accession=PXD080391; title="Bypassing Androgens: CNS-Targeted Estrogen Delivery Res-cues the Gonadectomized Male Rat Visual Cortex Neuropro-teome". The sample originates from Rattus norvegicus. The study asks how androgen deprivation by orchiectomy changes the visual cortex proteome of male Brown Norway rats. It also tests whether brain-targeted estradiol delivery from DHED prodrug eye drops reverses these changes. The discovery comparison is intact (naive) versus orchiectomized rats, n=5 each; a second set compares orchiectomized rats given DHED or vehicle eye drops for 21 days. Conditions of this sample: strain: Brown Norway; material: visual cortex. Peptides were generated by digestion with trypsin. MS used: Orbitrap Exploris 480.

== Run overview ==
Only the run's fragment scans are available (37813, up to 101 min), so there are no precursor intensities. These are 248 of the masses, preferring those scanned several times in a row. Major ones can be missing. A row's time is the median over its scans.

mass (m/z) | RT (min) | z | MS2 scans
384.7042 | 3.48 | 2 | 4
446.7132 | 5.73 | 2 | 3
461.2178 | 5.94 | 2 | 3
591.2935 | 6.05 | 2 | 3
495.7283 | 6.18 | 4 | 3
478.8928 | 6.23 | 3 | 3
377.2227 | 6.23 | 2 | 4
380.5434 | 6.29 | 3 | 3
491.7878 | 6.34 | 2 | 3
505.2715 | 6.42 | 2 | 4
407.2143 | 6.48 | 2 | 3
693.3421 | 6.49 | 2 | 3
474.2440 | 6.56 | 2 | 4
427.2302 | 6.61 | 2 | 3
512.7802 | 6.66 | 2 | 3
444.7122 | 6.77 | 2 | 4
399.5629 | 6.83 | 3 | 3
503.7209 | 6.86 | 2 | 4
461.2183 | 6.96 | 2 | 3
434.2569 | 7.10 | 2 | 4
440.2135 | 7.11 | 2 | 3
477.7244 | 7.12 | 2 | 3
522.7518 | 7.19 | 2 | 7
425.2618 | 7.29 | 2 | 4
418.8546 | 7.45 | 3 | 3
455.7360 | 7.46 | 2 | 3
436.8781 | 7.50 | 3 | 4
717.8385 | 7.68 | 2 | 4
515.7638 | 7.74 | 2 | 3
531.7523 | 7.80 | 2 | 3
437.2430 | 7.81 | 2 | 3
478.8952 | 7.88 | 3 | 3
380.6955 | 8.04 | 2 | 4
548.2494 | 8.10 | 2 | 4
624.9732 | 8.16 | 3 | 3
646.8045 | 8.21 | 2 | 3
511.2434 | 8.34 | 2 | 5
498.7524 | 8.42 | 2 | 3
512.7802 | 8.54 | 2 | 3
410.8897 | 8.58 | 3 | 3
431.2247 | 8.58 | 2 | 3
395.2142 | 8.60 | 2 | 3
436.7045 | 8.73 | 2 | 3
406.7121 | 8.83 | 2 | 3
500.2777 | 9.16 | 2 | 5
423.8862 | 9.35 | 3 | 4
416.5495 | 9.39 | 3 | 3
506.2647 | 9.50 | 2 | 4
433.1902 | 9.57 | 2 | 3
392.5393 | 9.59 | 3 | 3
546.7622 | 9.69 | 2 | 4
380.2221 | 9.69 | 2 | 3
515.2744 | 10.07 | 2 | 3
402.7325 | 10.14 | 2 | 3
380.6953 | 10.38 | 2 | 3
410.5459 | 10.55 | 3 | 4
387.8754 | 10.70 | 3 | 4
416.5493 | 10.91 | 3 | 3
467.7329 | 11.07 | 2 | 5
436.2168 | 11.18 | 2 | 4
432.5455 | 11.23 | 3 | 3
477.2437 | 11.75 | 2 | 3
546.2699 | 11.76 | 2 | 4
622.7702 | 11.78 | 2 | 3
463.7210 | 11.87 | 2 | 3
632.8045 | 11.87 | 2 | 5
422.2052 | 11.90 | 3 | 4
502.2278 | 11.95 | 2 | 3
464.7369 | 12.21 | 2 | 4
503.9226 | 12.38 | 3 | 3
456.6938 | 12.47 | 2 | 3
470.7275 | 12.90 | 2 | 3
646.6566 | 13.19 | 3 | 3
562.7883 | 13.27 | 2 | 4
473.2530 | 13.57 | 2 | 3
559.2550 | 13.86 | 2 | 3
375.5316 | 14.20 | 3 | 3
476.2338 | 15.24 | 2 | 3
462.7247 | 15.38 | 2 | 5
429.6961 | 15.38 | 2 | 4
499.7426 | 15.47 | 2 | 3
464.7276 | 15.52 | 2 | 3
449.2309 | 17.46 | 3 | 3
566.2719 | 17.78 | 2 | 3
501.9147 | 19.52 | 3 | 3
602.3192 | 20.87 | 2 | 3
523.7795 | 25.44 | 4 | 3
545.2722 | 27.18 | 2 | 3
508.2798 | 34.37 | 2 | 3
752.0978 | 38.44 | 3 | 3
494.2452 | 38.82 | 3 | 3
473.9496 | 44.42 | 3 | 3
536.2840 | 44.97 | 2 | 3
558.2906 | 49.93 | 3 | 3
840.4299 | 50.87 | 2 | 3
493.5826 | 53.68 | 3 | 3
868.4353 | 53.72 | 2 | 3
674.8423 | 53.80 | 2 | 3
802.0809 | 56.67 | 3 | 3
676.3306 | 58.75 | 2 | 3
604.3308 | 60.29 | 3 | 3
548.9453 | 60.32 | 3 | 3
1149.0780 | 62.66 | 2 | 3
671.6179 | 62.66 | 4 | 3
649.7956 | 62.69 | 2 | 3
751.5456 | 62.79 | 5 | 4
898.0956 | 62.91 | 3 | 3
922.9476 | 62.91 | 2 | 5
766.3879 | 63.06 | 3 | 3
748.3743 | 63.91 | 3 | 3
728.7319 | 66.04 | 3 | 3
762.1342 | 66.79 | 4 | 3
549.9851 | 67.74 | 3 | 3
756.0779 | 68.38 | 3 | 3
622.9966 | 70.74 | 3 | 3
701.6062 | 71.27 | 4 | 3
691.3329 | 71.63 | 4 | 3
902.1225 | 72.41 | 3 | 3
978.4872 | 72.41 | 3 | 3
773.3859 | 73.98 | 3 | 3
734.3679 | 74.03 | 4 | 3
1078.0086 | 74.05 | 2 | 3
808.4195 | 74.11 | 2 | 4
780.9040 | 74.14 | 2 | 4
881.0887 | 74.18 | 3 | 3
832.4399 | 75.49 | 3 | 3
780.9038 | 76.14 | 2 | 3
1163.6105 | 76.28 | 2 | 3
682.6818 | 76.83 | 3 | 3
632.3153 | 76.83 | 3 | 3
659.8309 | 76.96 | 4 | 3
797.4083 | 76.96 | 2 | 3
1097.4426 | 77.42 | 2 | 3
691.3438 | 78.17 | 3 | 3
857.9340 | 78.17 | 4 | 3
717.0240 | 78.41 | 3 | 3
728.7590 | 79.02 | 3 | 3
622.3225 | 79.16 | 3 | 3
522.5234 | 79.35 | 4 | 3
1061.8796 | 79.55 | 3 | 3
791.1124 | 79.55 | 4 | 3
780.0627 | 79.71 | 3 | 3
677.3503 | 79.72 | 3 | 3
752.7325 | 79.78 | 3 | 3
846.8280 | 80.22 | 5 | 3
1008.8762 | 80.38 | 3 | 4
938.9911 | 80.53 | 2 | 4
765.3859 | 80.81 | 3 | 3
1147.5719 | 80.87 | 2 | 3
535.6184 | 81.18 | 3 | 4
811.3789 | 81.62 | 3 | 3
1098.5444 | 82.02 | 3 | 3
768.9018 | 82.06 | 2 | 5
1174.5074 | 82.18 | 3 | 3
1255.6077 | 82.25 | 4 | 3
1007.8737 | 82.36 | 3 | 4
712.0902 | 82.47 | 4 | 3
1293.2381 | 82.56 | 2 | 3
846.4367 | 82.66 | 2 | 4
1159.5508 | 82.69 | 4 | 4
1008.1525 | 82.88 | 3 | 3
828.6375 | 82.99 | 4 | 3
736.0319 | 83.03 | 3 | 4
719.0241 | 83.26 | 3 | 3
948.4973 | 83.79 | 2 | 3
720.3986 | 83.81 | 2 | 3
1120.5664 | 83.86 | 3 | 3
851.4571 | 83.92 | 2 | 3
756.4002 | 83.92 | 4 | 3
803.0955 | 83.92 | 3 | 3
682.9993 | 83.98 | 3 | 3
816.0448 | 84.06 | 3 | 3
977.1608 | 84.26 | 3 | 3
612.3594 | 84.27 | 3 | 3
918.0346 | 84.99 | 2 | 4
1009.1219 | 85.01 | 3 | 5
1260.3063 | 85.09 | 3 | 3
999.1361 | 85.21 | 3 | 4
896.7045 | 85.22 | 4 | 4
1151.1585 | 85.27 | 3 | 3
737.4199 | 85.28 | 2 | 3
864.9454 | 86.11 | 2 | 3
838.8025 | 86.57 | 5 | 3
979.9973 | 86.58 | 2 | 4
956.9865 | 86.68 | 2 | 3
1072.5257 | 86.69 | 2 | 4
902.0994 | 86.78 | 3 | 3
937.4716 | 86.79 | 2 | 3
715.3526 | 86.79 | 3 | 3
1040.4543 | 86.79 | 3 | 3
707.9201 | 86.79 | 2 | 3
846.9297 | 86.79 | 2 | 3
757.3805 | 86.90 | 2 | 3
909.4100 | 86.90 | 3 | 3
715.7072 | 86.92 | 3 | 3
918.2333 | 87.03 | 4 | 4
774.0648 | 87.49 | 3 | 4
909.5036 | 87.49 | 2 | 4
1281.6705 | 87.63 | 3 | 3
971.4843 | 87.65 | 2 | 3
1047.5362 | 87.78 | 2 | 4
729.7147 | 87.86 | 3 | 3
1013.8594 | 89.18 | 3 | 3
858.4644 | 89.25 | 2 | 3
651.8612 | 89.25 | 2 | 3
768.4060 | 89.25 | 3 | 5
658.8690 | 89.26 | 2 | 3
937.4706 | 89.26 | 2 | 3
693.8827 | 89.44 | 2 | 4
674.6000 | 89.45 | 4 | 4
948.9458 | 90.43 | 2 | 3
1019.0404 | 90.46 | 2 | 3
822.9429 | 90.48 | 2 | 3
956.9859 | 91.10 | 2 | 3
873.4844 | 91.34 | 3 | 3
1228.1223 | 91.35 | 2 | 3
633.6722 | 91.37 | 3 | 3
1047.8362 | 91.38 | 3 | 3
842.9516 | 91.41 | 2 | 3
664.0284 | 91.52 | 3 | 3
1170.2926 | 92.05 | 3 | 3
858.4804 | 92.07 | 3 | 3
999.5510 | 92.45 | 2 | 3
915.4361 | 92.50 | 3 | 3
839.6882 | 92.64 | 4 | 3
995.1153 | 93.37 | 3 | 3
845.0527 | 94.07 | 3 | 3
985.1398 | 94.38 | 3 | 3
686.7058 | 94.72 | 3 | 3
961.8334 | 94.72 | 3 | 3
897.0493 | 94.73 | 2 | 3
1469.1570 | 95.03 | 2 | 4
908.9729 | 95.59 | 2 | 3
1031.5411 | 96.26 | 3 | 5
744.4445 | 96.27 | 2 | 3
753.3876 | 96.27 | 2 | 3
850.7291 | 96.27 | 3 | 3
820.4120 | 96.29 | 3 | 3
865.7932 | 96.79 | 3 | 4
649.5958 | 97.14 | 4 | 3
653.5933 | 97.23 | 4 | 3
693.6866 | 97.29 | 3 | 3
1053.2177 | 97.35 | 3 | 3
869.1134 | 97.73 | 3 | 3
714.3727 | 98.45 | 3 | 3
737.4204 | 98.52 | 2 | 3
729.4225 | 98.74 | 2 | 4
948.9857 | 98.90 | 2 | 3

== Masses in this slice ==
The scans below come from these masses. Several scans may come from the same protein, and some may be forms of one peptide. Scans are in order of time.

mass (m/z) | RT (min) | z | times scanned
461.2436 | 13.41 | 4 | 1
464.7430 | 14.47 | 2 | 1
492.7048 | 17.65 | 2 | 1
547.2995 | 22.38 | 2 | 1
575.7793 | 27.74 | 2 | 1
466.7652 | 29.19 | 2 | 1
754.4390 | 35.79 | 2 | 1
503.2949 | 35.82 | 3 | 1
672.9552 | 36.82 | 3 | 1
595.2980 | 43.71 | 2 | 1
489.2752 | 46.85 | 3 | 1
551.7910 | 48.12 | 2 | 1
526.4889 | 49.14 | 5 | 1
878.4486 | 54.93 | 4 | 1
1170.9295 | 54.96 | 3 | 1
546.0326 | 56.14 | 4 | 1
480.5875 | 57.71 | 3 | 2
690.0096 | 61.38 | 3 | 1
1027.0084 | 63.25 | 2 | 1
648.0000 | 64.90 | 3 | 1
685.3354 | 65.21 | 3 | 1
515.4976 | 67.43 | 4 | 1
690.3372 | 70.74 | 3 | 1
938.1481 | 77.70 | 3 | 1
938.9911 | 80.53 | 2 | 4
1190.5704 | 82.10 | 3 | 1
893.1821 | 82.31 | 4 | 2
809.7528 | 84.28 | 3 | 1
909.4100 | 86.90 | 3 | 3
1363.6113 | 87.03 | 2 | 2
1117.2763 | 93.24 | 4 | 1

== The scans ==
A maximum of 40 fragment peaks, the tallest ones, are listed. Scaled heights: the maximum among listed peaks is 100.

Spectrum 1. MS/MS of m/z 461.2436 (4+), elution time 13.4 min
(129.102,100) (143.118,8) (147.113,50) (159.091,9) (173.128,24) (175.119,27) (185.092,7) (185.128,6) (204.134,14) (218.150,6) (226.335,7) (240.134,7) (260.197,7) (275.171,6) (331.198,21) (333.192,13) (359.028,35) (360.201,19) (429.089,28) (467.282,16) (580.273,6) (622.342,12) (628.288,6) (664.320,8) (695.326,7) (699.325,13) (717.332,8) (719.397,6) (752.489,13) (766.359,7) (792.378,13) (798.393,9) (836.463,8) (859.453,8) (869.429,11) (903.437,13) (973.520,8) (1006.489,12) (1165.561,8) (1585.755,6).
First choice: KKHEEAIHAVAC[Carbamidomethyl]HPSK 99%
From: Striatin 4 (Strn4, A0A8I6AK86)
Fragment ions: 129.10 [b2++] | 147.11 [y1] | 185.09 [int PS] | 185.13 [int AI] | 331.20 [y3] | 628.29 [y5] | 699.33 [y6] | 798.39 [y7] | 836.46 [b7] | 869.43 [y8] | 973.52 [b8] | 1006.49 [y9] | 1585.76 [y14]

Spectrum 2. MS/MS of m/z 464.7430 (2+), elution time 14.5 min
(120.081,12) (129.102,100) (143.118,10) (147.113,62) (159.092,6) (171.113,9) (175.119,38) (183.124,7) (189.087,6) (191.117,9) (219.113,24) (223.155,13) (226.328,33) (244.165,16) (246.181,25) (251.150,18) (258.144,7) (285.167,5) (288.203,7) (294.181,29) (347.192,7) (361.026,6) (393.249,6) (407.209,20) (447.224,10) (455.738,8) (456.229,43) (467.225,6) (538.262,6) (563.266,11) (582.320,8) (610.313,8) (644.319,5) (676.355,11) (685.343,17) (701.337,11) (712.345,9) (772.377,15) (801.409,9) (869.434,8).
First choice: RAGPPMGSR 99%
From: Eukaryotic translation initiation factor 4H (Eif4h, Q5XI72)
Fragment ions: 175.12 [y1] | 285.17 [b3] | 455.74 [p-H2O++] | 456.23 [p-NH3++] | 582.32 [a6] | 610.31 [b6] | 644.32 [y6] | 701.34 [y7] | 772.38 [y8]

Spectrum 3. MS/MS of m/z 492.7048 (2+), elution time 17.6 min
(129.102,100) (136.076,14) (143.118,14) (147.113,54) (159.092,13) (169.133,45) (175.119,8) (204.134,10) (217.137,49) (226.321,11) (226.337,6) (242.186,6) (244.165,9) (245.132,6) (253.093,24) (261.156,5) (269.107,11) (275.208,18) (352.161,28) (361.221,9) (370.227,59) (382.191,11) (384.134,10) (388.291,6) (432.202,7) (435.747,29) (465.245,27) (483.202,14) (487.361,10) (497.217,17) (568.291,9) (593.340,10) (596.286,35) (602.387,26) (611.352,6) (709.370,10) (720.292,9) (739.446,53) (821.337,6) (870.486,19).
First choice: YTC[Carbamidomethyl]QPC[Carbamidomethyl]R 90%
From: Dickkopf WNT signaling pathway inhibitor 3 (Dkk3, A0ABK0L6Y5)
Fragment ions: 136.08 [Y immonium] | 175.12 [y1] | 432.20 [y3] | 720.29 [y5] | 821.34 [y6]

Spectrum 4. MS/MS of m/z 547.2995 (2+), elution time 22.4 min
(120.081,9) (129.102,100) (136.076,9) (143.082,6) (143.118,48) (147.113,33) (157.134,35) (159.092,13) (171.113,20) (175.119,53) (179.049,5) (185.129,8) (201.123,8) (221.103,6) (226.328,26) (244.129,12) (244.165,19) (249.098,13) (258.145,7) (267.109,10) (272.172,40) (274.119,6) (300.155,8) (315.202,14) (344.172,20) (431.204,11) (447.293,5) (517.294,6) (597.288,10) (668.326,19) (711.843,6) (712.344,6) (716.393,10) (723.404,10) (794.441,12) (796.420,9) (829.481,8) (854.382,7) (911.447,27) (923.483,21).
First choice: AVEAFETAKK 99%
From: Sorbitol dehydrogenase (Sord, P27867)
Fragment ions: 120.08 [F immonium] | 129.10 [y1-H2O] | 143.12 [a2] | 147.11 [y1] | 171.11 [b2] | 300.16 [b3] | 447.29 [y4] | 723.40 [y6] | 794.44 [y7] | 923.48 [y8]

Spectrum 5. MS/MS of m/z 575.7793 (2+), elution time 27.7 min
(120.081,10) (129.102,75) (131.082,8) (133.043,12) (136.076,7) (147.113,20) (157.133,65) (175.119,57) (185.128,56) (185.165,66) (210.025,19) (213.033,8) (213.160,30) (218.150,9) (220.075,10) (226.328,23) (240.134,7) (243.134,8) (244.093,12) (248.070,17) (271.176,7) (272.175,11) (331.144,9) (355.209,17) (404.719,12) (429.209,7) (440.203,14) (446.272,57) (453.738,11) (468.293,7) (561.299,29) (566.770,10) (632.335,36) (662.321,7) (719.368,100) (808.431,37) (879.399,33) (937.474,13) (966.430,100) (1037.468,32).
First choice: LASC[Carbamidomethyl]SADGTIR 99%
From: Striatin 4 (Strn4, A0A8I6AK86)
Fragment ions: 133.04 [C(cam) immonium] | 157.13 [a2] | 175.12 [y1] | 185.13 [b2] | 220.08 [int SC[Carbamidomethyl]-CO] | 244.09 [int ADG] | 248.07 [int SC[Carbamidomethyl]] | 271.18 [y2-NH3] | 440.20 [y8++] | 446.27 [y4] | 561.30 [y5] | 566.77 [p-H2O++] | 632.34 [y6] | 719.37 [y7] | 879.40 [y8] | 966.43 [y9] | 1037.47 [y10]
Apparently also in the isolation window: VIEPNEIHAK, charge 2, m/z 575.32; its peaks: 147.11 [y1] | 213.16 [b2] | 218.15 [y2] | 355.21 [y3] | 468.29 [y4] | 808.43 [y7] | 937.47 [y8]

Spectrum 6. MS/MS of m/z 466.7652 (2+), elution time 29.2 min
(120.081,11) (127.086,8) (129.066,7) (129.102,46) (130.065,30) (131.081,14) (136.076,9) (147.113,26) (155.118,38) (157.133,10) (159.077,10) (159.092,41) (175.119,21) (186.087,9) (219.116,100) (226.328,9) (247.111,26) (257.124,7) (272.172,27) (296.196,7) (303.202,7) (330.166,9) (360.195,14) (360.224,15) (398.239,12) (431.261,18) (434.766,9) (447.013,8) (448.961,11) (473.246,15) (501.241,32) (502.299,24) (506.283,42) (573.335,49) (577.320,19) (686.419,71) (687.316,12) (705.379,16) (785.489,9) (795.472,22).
First choice: M[Oxidation]VLAAAGGVK 99%
From: Cytochrome b-c1 complex subunit 1, mitochondrial (Uqcrc1, Q68FY0)
Fragment ions: 129.07 [int AG] | 129.10 [y1-H2O] | 147.11 [y1] | 186.09 [int AGG] | 219.12 [a2] | 247.11 [b2] | 257.12 [int AAGG] | 296.20 [b3-CH4SO] | 303.20 [y3] | 360.20 [b3] | 360.22 [y4] | 431.26 [y5] | 434.77 [p-CH4SO++] | 502.30 [y6] | 573.34 [y7] | 686.42 [y8] | 785.49 [y9]
Apparently also in the isolation window: SRQEWESAGQQAPHPR, charge 4, m/z 466.73; its peaks: 175.12 [y1] | 272.17 [y2] | 501.24 [b4] | 506.28 [y4] | 577.32 [y5] | 687.32 [b5] | 705.38 [y6]

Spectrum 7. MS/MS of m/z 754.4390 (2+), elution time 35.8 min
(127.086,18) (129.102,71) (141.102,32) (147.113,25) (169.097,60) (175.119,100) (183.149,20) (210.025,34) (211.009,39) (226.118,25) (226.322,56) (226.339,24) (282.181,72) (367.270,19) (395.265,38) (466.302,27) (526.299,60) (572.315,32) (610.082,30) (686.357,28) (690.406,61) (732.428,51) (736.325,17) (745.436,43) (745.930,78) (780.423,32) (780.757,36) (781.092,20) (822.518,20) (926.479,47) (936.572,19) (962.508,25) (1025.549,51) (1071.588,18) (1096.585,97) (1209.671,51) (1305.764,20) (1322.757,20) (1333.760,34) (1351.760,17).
First choice: APIIAVTRNPQTAR 99%
From: Pyruvate kinase PKM (Pkm, P11980)
Fragment ions: 141.10 [a2] | 169.10 [b2] | 175.12 [y1] | 226.12 [int PQ] | 282.18 [b3] | 367.27 [a4] | 395.27 [b4] | 466.30 [b5] | 572.32 [y5] | 686.36 [y6] | 745.44 [p-H2O++] | 745.93 [p-NH3++] | 822.52 [b8] | 926.48 [y8-NH3] | 1025.55 [y9-NH3] | 1096.59 [y10-NH3] | 1209.67 [y11-NH3] | 1305.76 [a13] | 1322.76 [y12-NH3] | 1333.76 [b13]

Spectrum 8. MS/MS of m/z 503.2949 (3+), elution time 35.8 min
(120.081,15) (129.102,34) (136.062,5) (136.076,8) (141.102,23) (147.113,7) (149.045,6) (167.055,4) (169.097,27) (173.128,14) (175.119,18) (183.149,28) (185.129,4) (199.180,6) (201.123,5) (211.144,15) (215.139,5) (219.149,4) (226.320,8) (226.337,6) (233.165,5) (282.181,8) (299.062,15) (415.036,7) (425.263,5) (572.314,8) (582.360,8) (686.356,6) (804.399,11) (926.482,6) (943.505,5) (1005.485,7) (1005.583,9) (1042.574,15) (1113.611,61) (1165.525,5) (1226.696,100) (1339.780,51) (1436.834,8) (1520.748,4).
Same neutral mass as scan 7, in a different charge state and at about the same time. The peaks in common include that scan's b2, b3, y1, y5 and y6.
First choice: APIIAVTRNPQTAR 99%
From: Pyruvate kinase PKM (Pkm, P11980)
Fragment ions: 141.10 [a2] | 169.10 [b2] | 173.13 [int VT-CO] | 175.12 [y1] | 183.15 [int PI-CO] | 185.13 [int IA] | 201.12 [int VT] | 211.14 [int PI] | 282.18 [b3] | 572.31 [y5] | 686.36 [y6] | 926.48 [y8-NH3] | 943.51 [y8] | 1042.57 [y9] | 1113.61 [y10] | 1226.70 [y11] | 1339.78 [y12] | 1436.83 [y13]

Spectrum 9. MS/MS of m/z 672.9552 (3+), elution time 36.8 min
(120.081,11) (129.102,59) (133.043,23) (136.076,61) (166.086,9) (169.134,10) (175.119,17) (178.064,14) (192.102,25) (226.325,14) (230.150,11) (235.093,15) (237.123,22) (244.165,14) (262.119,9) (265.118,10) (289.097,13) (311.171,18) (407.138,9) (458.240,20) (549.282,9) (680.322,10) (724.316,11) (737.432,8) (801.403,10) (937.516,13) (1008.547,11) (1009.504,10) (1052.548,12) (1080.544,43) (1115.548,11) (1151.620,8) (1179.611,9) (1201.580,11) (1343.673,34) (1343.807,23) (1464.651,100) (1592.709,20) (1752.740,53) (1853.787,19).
Compared with scan 3, this peptide measures about 1032.45 Da heavier. The peaks in common include scan 3's y1. Shifted by that mass: scan 3's y3 to 1464.65 (y11 here), y5 to 1752.74 (y13 here), y6 to 1853.79 (y14 here).
First choice: YTC[Carbamidomethyl]QPC[Carbamidomethyl]RDQQMLC[Carbamidomethyl]TR 99%
From: Dickkopf WNT signaling pathway inhibitor 3 (Dkk3, A0ABK0L6Y5)
Fragment ions: 133.04 [C(cam) immonium] | 136.08 [Y immonium] | 175.12 [y1] | 237.12 [a2] | 265.12 [b2] | 289.10 [int C[Carbamidomethyl]Q] | 407.14 [b3-H2O] | 549.28 [y4] | 680.32 [y5] | 724.32 [y11-NH3++] | 1464.65 [y11] | 1592.71 [y12] | 1752.74 [y13] | 1853.79 [y14]

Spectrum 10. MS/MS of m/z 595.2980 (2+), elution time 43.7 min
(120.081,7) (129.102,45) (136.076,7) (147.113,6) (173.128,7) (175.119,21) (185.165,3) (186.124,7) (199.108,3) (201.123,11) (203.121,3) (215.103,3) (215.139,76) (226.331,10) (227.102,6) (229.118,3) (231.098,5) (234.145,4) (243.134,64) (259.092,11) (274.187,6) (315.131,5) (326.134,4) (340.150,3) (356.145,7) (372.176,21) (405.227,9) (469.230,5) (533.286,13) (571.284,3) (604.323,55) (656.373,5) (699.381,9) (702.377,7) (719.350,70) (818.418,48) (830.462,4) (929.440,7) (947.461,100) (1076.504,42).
First choice: IEEVDAQMVR 99%
From: Cytochrome b-c1 complex subunit 1, mitochondrial (Uqcrc1, Q68FY0)
Fragment ions: 175.12 [y1] | 201.12 [int EV-CO] | 215.10 [int VD] | 215.14 [a2] | 229.12 [int EV] | 231.10 [int EE-CO] | 243.13 [b2] | 259.09 [int EE] | 274.19 [y2] | 315.13 [int DAQ] | 372.18 [b3] | 405.23 [y3] | 533.29 [y4] | 604.32 [y5] | 719.35 [y6] | 818.42 [y7] | 947.46 [y8] | 1076.50 [y9]

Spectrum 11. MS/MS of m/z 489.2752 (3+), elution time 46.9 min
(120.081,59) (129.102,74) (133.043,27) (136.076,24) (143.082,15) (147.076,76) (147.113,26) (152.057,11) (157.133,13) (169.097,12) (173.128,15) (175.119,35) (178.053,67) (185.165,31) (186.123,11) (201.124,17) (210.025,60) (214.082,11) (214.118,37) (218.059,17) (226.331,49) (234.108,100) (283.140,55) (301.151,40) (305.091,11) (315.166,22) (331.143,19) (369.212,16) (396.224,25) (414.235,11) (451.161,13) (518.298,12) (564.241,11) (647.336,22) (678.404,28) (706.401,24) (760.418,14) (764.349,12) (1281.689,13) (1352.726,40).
First choice: LADRIHLEELTR 99%
From: Xaa-Pro dipeptidase (Pepd, Q5I0D7)
Fragment ions: 157.13 [a2] | 175.12 [y1] | 186.12 [y3-H2O++] | 315.17 [y5-H2O++] | 518.30 [y4] | 647.34 [y5] | 678.40 [a6] | 706.40 [b6] | 760.42 [y6] | 1281.69 [y10] | 1352.73 [y11]

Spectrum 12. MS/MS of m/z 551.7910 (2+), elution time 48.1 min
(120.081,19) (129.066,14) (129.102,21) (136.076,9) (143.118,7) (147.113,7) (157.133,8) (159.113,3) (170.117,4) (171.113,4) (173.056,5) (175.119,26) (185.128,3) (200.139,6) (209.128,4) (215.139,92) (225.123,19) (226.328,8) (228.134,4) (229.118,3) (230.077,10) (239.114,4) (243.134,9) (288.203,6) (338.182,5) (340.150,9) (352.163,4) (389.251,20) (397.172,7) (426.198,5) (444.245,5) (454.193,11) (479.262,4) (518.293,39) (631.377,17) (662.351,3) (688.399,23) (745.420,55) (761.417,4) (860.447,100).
First choice: EIDGGLETIR 99%
From: Electron transfer flavoprotein subunit beta (Etfb, Q68FU3)
Fragment ions: 143.12 [int GL-CO] | 171.11 [int GL] | 173.06 [int DG] | 175.12 [y1] | 215.14 [a2] | 225.12 [b2-H2O] | 228.13 [int GGL] | 229.12 [int ID] | 230.08 [int DGG] | 243.13 [b2] | 288.20 [y2] | 340.15 [b3-H2O] | 389.25 [y3] | 397.17 [b4-H2O] | 454.19 [b5-H2O] | 518.29 [y4] | 631.38 [y5] | 688.40 [y6] | 745.42 [y7] | 860.45 [y8]

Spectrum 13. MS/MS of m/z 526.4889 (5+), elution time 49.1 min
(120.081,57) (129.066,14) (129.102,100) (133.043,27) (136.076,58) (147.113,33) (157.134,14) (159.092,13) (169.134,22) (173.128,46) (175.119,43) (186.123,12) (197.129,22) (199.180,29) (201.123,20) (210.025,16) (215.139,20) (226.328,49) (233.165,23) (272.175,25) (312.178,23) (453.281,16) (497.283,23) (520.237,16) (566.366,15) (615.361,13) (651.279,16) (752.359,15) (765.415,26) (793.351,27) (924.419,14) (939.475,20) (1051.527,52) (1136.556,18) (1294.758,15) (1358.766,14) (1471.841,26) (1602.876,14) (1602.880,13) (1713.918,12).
First choice: AGKPVIC[Carbamidomethyl]ATQMLESM[Oxidation]IKKPRPTR 90%
From: Pyruvate kinase PKM (Pkm, P11980)
Fragment ions: 120.08 [b3-H2O++] | 129.07 [b2] | 133.04 [C(cam) immonium] | 175.12 [y1] | 453.28 [b5] | 566.37 [b6] | 615.36 [y10++] | 1294.76 [y11-CH4SO] | 1358.77 [y11] | 1471.84 [y12] | 1602.88 [y13] | 1713.92 [y14-NH3]

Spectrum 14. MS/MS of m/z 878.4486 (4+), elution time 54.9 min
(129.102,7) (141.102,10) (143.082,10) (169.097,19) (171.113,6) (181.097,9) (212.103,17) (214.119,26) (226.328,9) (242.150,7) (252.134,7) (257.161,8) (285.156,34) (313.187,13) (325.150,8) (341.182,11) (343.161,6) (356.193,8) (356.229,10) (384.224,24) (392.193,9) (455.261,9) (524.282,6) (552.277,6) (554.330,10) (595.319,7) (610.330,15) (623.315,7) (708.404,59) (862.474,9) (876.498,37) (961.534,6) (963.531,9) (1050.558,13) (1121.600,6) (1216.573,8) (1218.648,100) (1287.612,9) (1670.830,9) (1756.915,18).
First choice: AAAAVASAASC[Carbamidomethyl]RPLGSGTAPNPTAAAPASSPAPGPGPVGK 90%
From: Striatin 4 (Strn4, A0A8I6AK86)
Fragment ions: 129.10 [y1-H2O] | 141.10 [int AP-CO] | 143.08 [b2] | 169.10 [int AP] | 171.11 [int AV] | 212.10 [int PN] | 214.12 [b3] | 242.15 [int AAV] | 252.13 [int PGP] | 257.16 [a4] | 285.16 [b4] | 313.19 [int AAAV] | 341.18 [int PTAA] | 343.16 [int PASS] | 356.23 [a5] | 384.22 [b5] | 455.26 [b6] | 524.28 [b7-H2O] | 552.28 [int PNPTAA] | 554.33 [y6] | 595.32 [b8-H2O] | 708.40 [y8] | 876.50 [y10] | 963.53 [y11] | 1050.56 [y12] | 1121.60 [y13] | 1218.65 [y14] | 1670.83 [b19]

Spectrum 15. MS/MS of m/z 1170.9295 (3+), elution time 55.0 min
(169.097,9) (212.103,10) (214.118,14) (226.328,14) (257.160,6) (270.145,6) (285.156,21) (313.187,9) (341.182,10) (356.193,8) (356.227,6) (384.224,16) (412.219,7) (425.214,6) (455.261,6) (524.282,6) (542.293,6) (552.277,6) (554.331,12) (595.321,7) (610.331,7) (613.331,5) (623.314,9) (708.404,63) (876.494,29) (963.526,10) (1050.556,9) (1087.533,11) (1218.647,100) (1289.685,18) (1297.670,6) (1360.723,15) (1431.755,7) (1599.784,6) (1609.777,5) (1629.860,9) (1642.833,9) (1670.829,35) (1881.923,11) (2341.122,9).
The same neutral mass as scan 14, in a different charge state and at about the same time. The peaks in common include that scan's b6, b19, y6, y8, y10, y11, y12 and y14.
First choice: AAAAVASAASC[Carbamidomethyl]RPLGSGTAPNPTAAAPASSPAPGPGPVGK 99%
From: Striatin 4 (Strn4, A0A8I6AK86)
Fragment ions: 169.10 [int AP] | 212.10 [int PN] | 214.12 [b3] | 257.16 [a4] | 270.15 [int TAP] | 285.16 [b4] | 313.19 [int AAAV] | 341.18 [int PTAA] | 356.23 [a5] | 384.22 [b5] | 412.22 [int PLGSG] | 455.26 [b6] | 524.28 [b7-H2O] | 542.29 [b7] | 552.28 [int PNPTAA] | 554.33 [y6] | 595.32 [b8-H2O] | 613.33 [b8] | 708.40 [y8] | 876.49 [y10] | 963.53 [y11] | 1050.56 [y12] | 1087.53 [b12] | 1218.65 [y14] | 1289.69 [y15] | 1297.67 [b14] | 1360.72 [y16] | 1431.76 [y17] | 1599.78 [b18] | 1629.86 [y19] | 1642.83 [a19] | 1670.83 [b19] | 1881.92 [b21]

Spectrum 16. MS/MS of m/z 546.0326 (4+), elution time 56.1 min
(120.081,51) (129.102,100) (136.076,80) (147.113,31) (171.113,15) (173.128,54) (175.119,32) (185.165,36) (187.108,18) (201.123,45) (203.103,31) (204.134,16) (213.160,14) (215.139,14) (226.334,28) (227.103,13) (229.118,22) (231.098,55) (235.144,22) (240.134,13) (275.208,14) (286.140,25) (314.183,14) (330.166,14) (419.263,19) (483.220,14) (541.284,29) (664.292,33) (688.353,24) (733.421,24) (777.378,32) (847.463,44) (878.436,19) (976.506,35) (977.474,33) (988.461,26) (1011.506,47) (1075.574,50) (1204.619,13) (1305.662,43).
First choice: EKGADYLVTEVENGGSLGSKK 99%
From: Pyruvate kinase PKM (Pkm, P11980)
Fragment ions: 129.10 [y1-H2O] | 136.08 [Y immonium] | 147.11 [y1] | 240.13 [b2-H2O] | 275.21 [y2] | 330.17 [int VTE] | 419.26 [y4] | 483.22 [b5-H2O] | 664.29 [b6] | 733.42 [y8] | 777.38 [b7] | 847.46 [y9] | 976.51 [y10] | 1075.57 [y11] | 1204.62 [y12] | 1305.66 [y13]

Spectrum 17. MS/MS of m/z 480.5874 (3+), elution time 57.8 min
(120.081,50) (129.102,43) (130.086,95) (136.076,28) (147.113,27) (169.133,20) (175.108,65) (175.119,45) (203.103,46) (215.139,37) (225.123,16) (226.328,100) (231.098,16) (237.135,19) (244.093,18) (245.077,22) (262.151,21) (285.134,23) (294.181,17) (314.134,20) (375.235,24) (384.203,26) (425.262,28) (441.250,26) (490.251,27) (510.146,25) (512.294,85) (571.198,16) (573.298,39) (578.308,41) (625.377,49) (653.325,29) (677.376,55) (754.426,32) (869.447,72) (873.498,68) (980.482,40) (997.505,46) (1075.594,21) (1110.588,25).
First choice: LSRTDLTDYLSR 90%
From: Cytochrome b-c1 complex subunit 1, mitochondrial (Uqcrc1, Q68FY0)
Fragment ions: 136.08 [Y immonium] | 175.12 [y1] | 262.15 [y2] | 375.24 [y3] | 441.25 [b4-NH3] | 573.30 [b5] | 653.33 [y5]

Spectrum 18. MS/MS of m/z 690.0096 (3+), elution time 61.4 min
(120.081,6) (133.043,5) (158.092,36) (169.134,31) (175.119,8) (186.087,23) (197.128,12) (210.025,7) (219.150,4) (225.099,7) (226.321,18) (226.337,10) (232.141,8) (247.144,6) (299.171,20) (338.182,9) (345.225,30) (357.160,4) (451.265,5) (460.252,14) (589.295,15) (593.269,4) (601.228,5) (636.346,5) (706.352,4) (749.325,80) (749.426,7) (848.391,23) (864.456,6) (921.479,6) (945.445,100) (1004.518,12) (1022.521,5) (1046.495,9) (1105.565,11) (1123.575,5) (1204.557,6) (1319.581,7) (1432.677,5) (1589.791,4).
First choice: NALISHLDGTTPVC[Carbamidomethyl]EDIGR 99%
From: Cytochrome b-c1 complex subunit 1, mitochondrial (Uqcrc1, Q68FY0)
Fragment ions: 133.04 [C(cam) immonium] | 158.09 [a2] | 169.13 [int PV-CO] | 175.12 [y1] | 186.09 [b2] | 197.13 [int PV] | 225.10 [int SH] | 232.14 [y2] | 299.17 [b3] | 338.18 [int ISH] | 345.23 [y3] | 357.16 [int PVC[Carbamidomethyl]] | 451.27 [int LISH] | 460.25 [y4] | 589.30 [y5] | 601.23 [int PVC[Carbamidomethyl]ED] | 636.35 [b6] | 749.33 [y6] | 749.43 [b7] | 848.39 [y7] | 864.46 [b8] | 921.48 [b9] | 945.45 [y8] | 1004.52 [b10-H2O] | 1022.52 [b10] | 1046.50 [y9] | 1105.57 [b11-H2O] | 1123.58 [b11] | 1204.56 [y11] | 1319.58 [y12] | 1432.68 [y13]

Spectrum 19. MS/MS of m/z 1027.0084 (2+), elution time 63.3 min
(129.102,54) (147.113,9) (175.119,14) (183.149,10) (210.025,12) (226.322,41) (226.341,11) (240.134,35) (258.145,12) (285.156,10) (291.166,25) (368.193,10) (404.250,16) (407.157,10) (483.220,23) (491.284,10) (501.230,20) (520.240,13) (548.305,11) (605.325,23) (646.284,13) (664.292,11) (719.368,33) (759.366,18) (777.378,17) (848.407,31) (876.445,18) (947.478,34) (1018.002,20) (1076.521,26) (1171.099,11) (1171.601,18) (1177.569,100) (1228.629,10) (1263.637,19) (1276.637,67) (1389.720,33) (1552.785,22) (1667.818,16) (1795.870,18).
Against scan 16, the neutral mass is about 128.10 Da lighter. Recurring here: scan 16's b6, b7 and y1. Shifted by that mass: that scan's y4 to 291.17 (y3 here), y8 to 605.33 (y7 here), y9 to 719.37 (y8 here), y10 to 848.41 (y9 here), y11 to 947.48 (y10 here).
First choice: EKGADYLVTEVENGGSLGSK 99%
From: Pyruvate kinase PKM (Pkm, P11980)
Fragment ions: 129.10 [y1-H2O] | 147.11 [y1] | 240.13 [b2-H2O] | 258.15 [b2] | 291.17 [y3] | 368.19 [b4-H2O] | 404.25 [y4] | 407.16 [int GADY] | 483.22 [b5-H2O] | 491.28 [y5] | 501.23 [b5] | 548.31 [y6] | 605.33 [y7] | 646.28 [b6-H2O] | 664.29 [b6] | 719.37 [y8] | 759.37 [b7-H2O] | 777.38 [b7] | 848.41 [y9] | 876.45 [b8] | 947.48 [y10] | 1018.00 [p-H2O++] | 1076.52 [y11] | 1177.57 [y12] | 1276.64 [y13] | 1389.72 [y14] | 1552.79 [y15] | 1667.82 [y16] | 1795.87 [y18]

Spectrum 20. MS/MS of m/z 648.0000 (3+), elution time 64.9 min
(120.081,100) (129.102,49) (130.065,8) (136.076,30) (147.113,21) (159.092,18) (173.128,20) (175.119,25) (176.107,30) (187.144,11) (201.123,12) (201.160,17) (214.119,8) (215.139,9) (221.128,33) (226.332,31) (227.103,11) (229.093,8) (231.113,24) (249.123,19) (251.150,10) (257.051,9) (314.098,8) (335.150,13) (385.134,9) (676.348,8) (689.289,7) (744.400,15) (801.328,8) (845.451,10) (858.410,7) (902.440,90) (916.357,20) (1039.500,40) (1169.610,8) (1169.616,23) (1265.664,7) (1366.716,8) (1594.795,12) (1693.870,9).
First choice: FTVNNTILHPEIVEC[Carbamidomethyl]R 99%
From: Xaa-Pro dipeptidase (Pepd, Q5I0D7)
Fragment ions: 120.08 [F immonium] | 173.13 [int TV-CO] | 175.12 [y1] | 187.14 [int TI-CO] | 201.12 [int TV] | 214.12 [int VN] | 215.14 [int TI] | 221.13 [a2] | 227.10 [int PE] | 229.09 [int NN] | 231.11 [b2-H2O] | 249.12 [b2] | 251.15 [int LH] | 335.15 [y2] | 676.35 [y5] | 902.44 [y7] | 1039.50 [y8] | 1265.66 [y10] | 1366.72 [y11] | 1594.80 [y13] | 1693.87 [y14]

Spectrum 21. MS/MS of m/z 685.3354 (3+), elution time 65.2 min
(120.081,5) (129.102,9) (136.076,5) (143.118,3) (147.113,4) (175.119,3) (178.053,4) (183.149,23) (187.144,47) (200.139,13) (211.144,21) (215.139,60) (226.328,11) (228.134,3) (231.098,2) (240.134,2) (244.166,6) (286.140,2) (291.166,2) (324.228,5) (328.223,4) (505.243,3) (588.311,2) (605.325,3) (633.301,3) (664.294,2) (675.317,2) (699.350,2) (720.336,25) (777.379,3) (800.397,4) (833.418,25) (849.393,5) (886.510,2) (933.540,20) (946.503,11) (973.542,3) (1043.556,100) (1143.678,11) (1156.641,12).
Relative to scan 19, this peptide measures about 0.98 Da heavier. Recurring here: that scan's b6, b7, y1, y3 and y7. Moved by the same mass: that scan's y9 to 849.39.
First choice: EKGADYLVTEVEN[Deamidated]GGSLGSK 85%; something else 15%
From: Pyruvate kinase PKM (Pkm, P11980)
Fragment ions: 129.10 [y1-H2O] | 136.08 [Y immonium] | 147.11 [y1] | 240.13 [b2-H2O] | 291.17 [y3] | 605.33 [y7] | 664.29 [b6] | 777.38 [b7] | 849.39 [y9]

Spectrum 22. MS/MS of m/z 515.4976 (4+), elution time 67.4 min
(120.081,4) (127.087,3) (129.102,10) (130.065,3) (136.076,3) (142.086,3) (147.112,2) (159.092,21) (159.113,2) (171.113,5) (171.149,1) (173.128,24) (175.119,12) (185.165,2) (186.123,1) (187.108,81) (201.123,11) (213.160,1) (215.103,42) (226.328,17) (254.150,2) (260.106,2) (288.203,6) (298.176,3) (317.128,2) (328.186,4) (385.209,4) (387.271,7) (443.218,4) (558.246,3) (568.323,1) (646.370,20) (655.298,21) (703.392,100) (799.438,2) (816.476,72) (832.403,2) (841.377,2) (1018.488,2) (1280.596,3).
First choice: TVMSTMKPGVWWPDMHR 90%
From: Xaa-Pro dipeptidase (Pepd, Q5I0D7)
Fragment ions: 159.09 [W immonium] | 173.13 [a2] | 175.12 [y1] | 201.12 [b2] | 443.22 [y3] | 558.25 [y4] | 655.30 [y5] | 841.38 [y6] | 1280.60 [y10]
Apparently also in the isolation window: DVLGMQVLR, charge 2, m/z 515.79; its peaks: 215.10 [b2] | 288.20 [y2] | 328.19 [b3] | 385.21 [b4] | 387.27 [y3] | 646.37 [y5] | 703.39 [y6] | 816.48 [y7]

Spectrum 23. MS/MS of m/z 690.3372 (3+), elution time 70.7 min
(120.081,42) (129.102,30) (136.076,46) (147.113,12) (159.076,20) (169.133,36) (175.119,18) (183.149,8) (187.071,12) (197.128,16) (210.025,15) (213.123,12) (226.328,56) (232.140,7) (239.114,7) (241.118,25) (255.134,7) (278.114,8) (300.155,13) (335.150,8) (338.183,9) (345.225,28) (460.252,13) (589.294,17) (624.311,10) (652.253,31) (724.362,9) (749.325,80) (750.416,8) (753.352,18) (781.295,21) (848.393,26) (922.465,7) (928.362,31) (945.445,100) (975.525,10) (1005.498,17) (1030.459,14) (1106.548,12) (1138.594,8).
Compared with scan 18, the neutral mass is about 0.98 Da heavier. The peaks in common include that scan's y1, y2, y3, y4, y5, y6, y7 and y8. Moved by the same mass: that scan's b2 to 187.07, b3 to 300.16, b7 to 750.42, b9 to 922.47.
First choice: N[Deamidated]ALISHLDGTTPVC[Carbamidomethyl]EDIGR 98%
From: Cytochrome b-c1 complex subunit 1, mitochondrial (Uqcrc1, Q68FY0)
Fragment ions: 159.08 [a2] | 169.13 [int PV-CO] | 175.12 [y1] | 187.07 [b2] | 197.13 [int PV] | 232.14 [y2] | 300.16 [b3] | 338.18 [int ISH] | 345.23 [y3] | 460.25 [y4] | 589.29 [y5] | 749.33 [y6] | 750.42 [b7] | 848.39 [y7] | 922.47 [b9] | 945.45 [y8] | 1005.50 [b10-H2O] | 1106.55 [b11-H2O]

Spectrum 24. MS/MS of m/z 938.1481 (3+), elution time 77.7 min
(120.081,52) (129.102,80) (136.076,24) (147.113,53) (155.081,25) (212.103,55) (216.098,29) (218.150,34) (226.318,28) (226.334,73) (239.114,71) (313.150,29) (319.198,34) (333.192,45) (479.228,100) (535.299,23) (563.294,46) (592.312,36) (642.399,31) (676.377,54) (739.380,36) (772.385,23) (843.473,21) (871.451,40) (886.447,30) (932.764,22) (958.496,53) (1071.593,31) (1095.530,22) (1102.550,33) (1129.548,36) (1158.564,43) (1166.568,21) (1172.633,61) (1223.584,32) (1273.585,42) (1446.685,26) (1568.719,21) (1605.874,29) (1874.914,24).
First choice: KADLSEQVSNGPVESVTLDNSPLVWK 90%
From: Striatin 4 (Strn4, A0A8I6AK86)
Fragment ions: 129.10 [y1-H2O] | 147.11 [y1] | 333.19 [y2] | 642.40 [y5] | 772.39 [b7] | 843.47 [y7] | 871.45 [b8] | 1071.59 [y9] | 1129.55 [b11] | 1172.63 [y10]

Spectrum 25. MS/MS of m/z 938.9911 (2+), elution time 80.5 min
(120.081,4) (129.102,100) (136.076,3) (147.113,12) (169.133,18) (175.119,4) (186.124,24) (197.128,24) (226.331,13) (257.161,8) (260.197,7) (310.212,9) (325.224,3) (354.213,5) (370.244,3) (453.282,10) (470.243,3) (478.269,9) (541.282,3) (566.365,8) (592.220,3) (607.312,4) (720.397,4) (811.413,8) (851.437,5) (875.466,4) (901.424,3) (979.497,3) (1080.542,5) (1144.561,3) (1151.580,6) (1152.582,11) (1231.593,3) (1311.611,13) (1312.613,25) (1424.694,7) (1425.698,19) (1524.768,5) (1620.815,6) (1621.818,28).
Relative to scan 13, this peptide measures about 751.44 Da lighter. Recurring here: scan 13's b5 and b6. Shifted by that mass: scan 13's y11 to 607.31 (y5 here), y12 to 720.40 (y6 here), y13 to 851.44 (y7 here).
First choice: AGKPVIC[Carbamidomethyl]ATQMLESMIK 99%
From: Pyruvate kinase PKM (Pkm, P11980)
Fragment ions: 129.10 [y1-H2O] | 147.11 [y1] | 257.16 [b3] | 260.20 [y2] | 310.21 [int PVI] | 325.22 [int KPV] | 354.21 [b4] | 453.28 [b5] | 470.24 [int PVIC[Carbamidomethyl]] | 478.27 [y4] | 541.28 [int PVIC[Carbamidomethyl]A] | 566.37 [b6] | 607.31 [y5] | 720.40 [y6] | 851.44 [y7] | 979.50 [y8] | 1080.54 [y9] | 1151.58 [y10] | 1311.61 [y11] | 1424.69 [y12] | 1620.82 [y14]

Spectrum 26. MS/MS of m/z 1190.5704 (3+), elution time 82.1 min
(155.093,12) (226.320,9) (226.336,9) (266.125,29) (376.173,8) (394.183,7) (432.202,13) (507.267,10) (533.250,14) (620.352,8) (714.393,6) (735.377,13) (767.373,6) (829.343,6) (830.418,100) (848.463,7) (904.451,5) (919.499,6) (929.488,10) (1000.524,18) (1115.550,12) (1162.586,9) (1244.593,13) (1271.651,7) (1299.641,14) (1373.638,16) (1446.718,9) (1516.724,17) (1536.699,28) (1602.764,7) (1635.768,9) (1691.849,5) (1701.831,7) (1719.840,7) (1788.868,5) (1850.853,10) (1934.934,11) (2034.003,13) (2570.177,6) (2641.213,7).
First choice: HQQLLDLAQDHFSSVSQVYEEDAVPSITPC[Carbamidomethyl]R 99%
From: Cytochrome b-c1 complex subunit 1, mitochondrial (Uqcrc1, Q68FY0)
Fragment ions: 266.13 [b2] | 376.17 [b3-H2O] | 394.18 [b3] | 432.20 [y3] | 507.27 [b4] | 533.25 [y4] | 620.35 [b5] | 735.38 [b6] | 767.37 [b13++] | 830.42 [y7] | 848.46 [b7] | 919.50 [b8] | 929.49 [y8] | 1000.52 [y9] | 1115.55 [y10] | 1162.59 [b10] | 1244.59 [y11] | 1271.65 [a11] | 1299.64 [b11] | 1373.64 [y12] | 1446.72 [b12] | 1516.72 [b13-NH3] | 1536.70 [y13] | 1602.76 [b14-H2O] | 1635.77 [y14] | 1691.85 [a15] | 1701.83 [b15-H2O] | 1719.84 [b15] | 1788.87 [b16-H2O] | 1850.85 [y16] | 1934.93 [b17] | 2034.00 [b18] | 2570.18 [b22] | 2641.21 [b23]

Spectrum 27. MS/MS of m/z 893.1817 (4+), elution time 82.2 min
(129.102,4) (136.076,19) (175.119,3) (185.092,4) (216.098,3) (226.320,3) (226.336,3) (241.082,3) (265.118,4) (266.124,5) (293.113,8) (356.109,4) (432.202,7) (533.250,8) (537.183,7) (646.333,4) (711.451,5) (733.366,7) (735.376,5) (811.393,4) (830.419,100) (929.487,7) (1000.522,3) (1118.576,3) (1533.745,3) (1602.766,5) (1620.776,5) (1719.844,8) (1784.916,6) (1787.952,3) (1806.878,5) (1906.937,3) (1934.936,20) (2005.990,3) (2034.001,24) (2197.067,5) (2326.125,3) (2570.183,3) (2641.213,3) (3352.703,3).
Same neutral mass as scan 26, at another charge and at about the same time. Shared peaks include scan 26's b18, b22, b23, y3, y4, y7, y8 and y9.
First choice: HQQLLDLAQDHFSSVSQVYEEDAVPSITPC[Carbamidomethyl]R 99%
From: Cytochrome b-c1 complex subunit 1, mitochondrial (Uqcrc1, Q68FY0)
Fragment ions: 136.08 [Y immonium] | 175.12 [y1] | 185.09 [int PS] | 216.10 [int SQ] | 265.12 [int YE-CO] | 266.12 [b2] | 293.11 [int YE] | 432.20 [y3] | 533.25 [y4] | 537.18 [int YEED] | 646.33 [y5] | 733.37 [y6] | 735.38 [b6] | 830.42 [y7] | 929.49 [y8] | 1000.52 [y9] | 1533.75 [b13] | 1602.77 [b14-H2O] | 1620.78 [b14] | 1719.84 [b15] | 1806.88 [b16] | 1906.94 [a17] | 1934.94 [b17] | 2034.00 [b18] | 2197.07 [b19] | 2326.13 [b20] | 2570.18 [b22] | 2641.21 [b23]

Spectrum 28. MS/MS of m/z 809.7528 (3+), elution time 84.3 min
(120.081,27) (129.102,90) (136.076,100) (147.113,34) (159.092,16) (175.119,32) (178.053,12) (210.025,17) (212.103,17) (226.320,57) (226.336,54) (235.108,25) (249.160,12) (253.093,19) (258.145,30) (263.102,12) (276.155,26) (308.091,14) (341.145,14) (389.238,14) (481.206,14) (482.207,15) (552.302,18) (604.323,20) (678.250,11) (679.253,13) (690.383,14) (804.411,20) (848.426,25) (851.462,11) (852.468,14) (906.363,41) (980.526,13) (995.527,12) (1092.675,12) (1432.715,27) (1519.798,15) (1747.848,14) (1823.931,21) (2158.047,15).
First choice: RIPLAEWESRIEEVDAQMVR 90%
From: Cytochrome b-c1 complex subunit 1, mitochondrial (Uqcrc1, Q68FY0)
Fragment ions: 159.09 [W immonium] | 175.12 [y1] | 604.32 [y5] | 995.53 [b8] | 1432.72 [y12] | 1747.85 [y14] | 1823.93 [b15] | 2158.05 [y18]
Apparently also in the isolation window: DFYHDLDPNEAKQWLYLEK, charge 3, m/z 808.72; its peaks: 147.11 [y1] | 263.10 [b2] | 276.16 [y2] | 389.24 [y3] | 552.30 [y4] | 678.25 [b5] | 851.46 [y6] | 906.36 [b7]

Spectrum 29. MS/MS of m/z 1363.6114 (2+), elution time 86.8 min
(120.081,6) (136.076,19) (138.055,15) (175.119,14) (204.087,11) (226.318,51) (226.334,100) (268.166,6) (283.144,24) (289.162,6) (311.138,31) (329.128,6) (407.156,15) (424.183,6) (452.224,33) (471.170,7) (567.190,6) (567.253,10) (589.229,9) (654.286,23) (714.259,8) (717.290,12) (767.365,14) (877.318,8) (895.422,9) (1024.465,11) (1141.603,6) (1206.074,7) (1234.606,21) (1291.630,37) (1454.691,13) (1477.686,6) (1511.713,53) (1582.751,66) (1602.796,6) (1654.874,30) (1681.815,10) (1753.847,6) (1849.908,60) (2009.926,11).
First choice: YFYDQC[Carbamidomethyl]PAVAGYGPIEQLSDYNR 99%
From: Cytochrome b-c1 complex subunit 1, mitochondrial (Uqcrc1, Q68FY0)
Fragment ions: 120.08 [F immonium] | 136.08 [Y immonium] | 175.12 [y1] | 268.17 [int PAV] | 283.14 [a2] | 289.16 [y2] | 311.14 [b2] | 329.13 [int C[Carbamidomethyl]PA] | 407.16 [int YDQ] | 452.22 [y3] | 567.19 [int YDQC[Carbamidomethyl]] | 567.25 [y4] | 589.23 [b4] | 654.29 [y5] | 717.29 [b5] | 767.37 [y6] | 877.32 [b6] | 895.42 [y7] | 1024.47 [y8] | 1234.61 [y10] | 1291.63 [y11] | 1454.69 [y12] | 1511.71 [y13] | 1582.75 [y14] | 1681.82 [y15] | 1849.91 [y17] | 2009.93 [y18]

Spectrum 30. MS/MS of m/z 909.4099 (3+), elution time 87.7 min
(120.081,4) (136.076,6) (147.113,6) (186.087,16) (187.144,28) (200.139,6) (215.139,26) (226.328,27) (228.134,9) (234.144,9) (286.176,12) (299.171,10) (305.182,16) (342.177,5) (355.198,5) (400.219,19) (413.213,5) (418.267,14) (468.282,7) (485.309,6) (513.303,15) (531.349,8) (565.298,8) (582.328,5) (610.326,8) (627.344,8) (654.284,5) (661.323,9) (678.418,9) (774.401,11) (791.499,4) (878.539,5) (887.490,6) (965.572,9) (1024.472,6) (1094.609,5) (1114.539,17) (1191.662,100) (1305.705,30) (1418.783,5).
First choice: YFYDQC[Carbamidomethyl]PAVAGYGPIEQLSDYNR 60%; something else 40%
From: Cytochrome b-c1 complex subunit 1, mitochondrial (Uqcrc1, Q68FY0), if the peptide is right
Fragment ions: 120.08 [F immonium] | 136.08 [Y immonium] | 654.28 [y5] | 1024.47 [y8]
Apparently also in the isolation window: TLANLNPESSLFIIASK, charge 2, m/z 909.50; its peaks: 147.11 [y1] | 215.14 [b2] | 234.14 [y2] | 286.18 [b3] | 305.18 [y3] | 400.22 [b4] | 418.27 [y4] | 513.30 [b5] | 531.35 [y5] | 627.34 [b6] | 678.42 [y6] | 791.50 [y7] | 878.54 [y8] | 965.57 [y9] | 1094.61 [y10] | 1191.66 [y11] | 1305.71 [y12] | 1418.78 [y13]

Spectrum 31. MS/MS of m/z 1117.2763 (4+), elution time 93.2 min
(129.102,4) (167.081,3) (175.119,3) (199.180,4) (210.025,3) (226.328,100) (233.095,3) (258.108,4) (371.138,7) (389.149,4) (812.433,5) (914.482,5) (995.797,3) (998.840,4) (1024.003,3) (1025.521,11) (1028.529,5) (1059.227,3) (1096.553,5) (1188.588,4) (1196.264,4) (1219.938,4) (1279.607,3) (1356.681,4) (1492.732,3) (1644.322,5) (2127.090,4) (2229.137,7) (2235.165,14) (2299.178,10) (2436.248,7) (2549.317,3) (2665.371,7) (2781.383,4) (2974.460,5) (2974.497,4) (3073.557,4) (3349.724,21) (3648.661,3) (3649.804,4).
First choice: EMQENDASM[Oxidation]QNVVFDYLHATAFQGTPLAQAVEGPSENVRR 90%
From: Cytochrome b-c1 complex subunit 1, mitochondrial (Uqcrc1, Q68FY0)
Fragment ions: 175.12 [y1] | 233.10 [a2] | 371.14 [b3-H2O] | 389.15 [b3] | 914.48 [y8] | 1025.52 [y9-H2O] | 1028.53 [y19++] | 1356.68 [y25++] | 2127.09 [y20] | 2299.18 [y22] | 2436.25 [y23] | 2549.32 [y24] | 2974.50 [y27] | 3073.56 [y28]

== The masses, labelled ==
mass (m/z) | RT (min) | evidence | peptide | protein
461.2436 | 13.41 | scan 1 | KKHEEAIHAVAC[Carbamidomethyl]HPSK | Strn4
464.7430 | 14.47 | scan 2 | RAGPPMGSR | Eif4h
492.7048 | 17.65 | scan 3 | YTC[Carbamidomethyl]QPC[Carbamidomethyl]R | Dkk3
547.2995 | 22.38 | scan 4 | AVEAFETAKK | Sord
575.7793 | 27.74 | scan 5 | LASC[Carbamidomethyl]SADGTIR | Strn4
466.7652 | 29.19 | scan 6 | M[Oxidation]VLAAAGGVK | Uqcrc1
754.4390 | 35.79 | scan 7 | APIIAVTRNPQTAR | Pkm
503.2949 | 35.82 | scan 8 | APIIAVTRNPQTAR | Pkm
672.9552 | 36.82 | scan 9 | YTC[Carbamidomethyl]QPC[Carbamidomethyl]RDQQMLC[Carbamidomethyl]TR | Dkk3
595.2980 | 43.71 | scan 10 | IEEVDAQMVR | Uqcrc1
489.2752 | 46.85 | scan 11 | LADRIHLEELTR | Pepd
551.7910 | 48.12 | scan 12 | EIDGGLETIR | Etfb
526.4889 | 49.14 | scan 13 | AGKPVIC[Carbamidomethyl]ATQMLESM[Oxidation]IKKPRPTR | Pkm
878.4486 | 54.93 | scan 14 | AAAAVASAASC[Carbamidomethyl]RPLGSGTAPNPTAAAPASSPAPGPGPVGK | Strn4
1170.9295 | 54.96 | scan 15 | AAAAVASAASC[Carbamidomethyl]RPLGSGTAPNPTAAAPASSPAPGPGPVGK | Strn4
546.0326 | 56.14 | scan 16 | EKGADYLVTEVENGGSLGSKK | Pkm
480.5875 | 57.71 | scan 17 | LSRTDLTDYLSR | Uqcrc1
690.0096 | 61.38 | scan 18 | NALISHLDGTTPVC[Carbamidomethyl]EDIGR | Uqcrc1
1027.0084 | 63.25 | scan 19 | EKGADYLVTEVENGGSLGSK | Pkm
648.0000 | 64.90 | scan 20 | FTVNNTILHPEIVEC[Carbamidomethyl]R | Pepd
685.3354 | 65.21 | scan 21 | EKGADYLVTEVEN[Deamidated]GGSLGSK | Pkm
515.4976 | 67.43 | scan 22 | TVMSTMKPGVWWPDMHR | Pepd
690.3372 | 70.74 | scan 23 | N[Deamidated]ALISHLDGTTPVC[Carbamidomethyl]EDIGR | Uqcrc1
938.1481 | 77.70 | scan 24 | KADLSEQVSNGPVESVTLDNSPLVWK | Strn4
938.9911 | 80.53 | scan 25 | AGKPVIC[Carbamidomethyl]ATQMLESMIK | Pkm
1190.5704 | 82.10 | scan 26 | HQQLLDLAQDHFSSVSQVYEEDAVPSITPC[Carbamidomethyl]R | Uqcrc1
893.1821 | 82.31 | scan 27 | HQQLLDLAQDHFSSVSQVYEEDAVPSITPC[Carbamidomethyl]R | Uqcrc1
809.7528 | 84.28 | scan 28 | RIPLAEWESRIEEVDAQMVR | Uqcrc1
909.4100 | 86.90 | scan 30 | YFYDQC[Carbamidomethyl]PAVAGYGPIEQLSDYNR (uncertain) | Uqcrc1, if the peptide is right
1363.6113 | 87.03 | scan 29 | YFYDQC[Carbamidomethyl]PAVAGYGPIEQLSDYNR | Uqcrc1
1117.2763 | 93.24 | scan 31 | EMQENDASM[Oxidation]QNVVFDYLHATAFQGTPLAQAVEGPSENVRR | Uqcrc1

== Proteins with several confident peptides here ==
- Scans 1, 5, 14, 15 and 24: 4 peptides of Striatin 4 (Strn4, A0A8I6AK86). These scans cover residues 6-45, 146-171, 565-575 and 728-743 of its 759 residues.
- Scans 3 and 9: 2 peptides of Dickkopf WNT signaling pathway inhibitor 3 (Dkk3, A0ABK0L6Y5). These scans cover residues 166-180 of its 376 residues.
- Scans 6, 10, 17, 18, 23, 26, 27, 28, 29 and 31: 8 peptides of Cytochrome b-c1 complex subunit 1, mitochondrial (Uqcrc1, Q68FY0). These scans cover residues 171-222, 229-269, 397-415, 423-442 and 448-470 of its 480 residues. Scan 30 may belong here too.
- Scans 7, 8, 13, 16, 19, 21 and 25: 5 peptides of Pyruvate kinase PKM (Pkm, P11980). These scans cover residues 187-207, 320-342 and 448-461 of its 531 residues.
- Scans 11, 20 and 22: 3 peptides of Xaa-Pro dipeptidase (Pepd, Q5I0D7). These scans cover residues 169-184 and 315-343 of its 492 residues.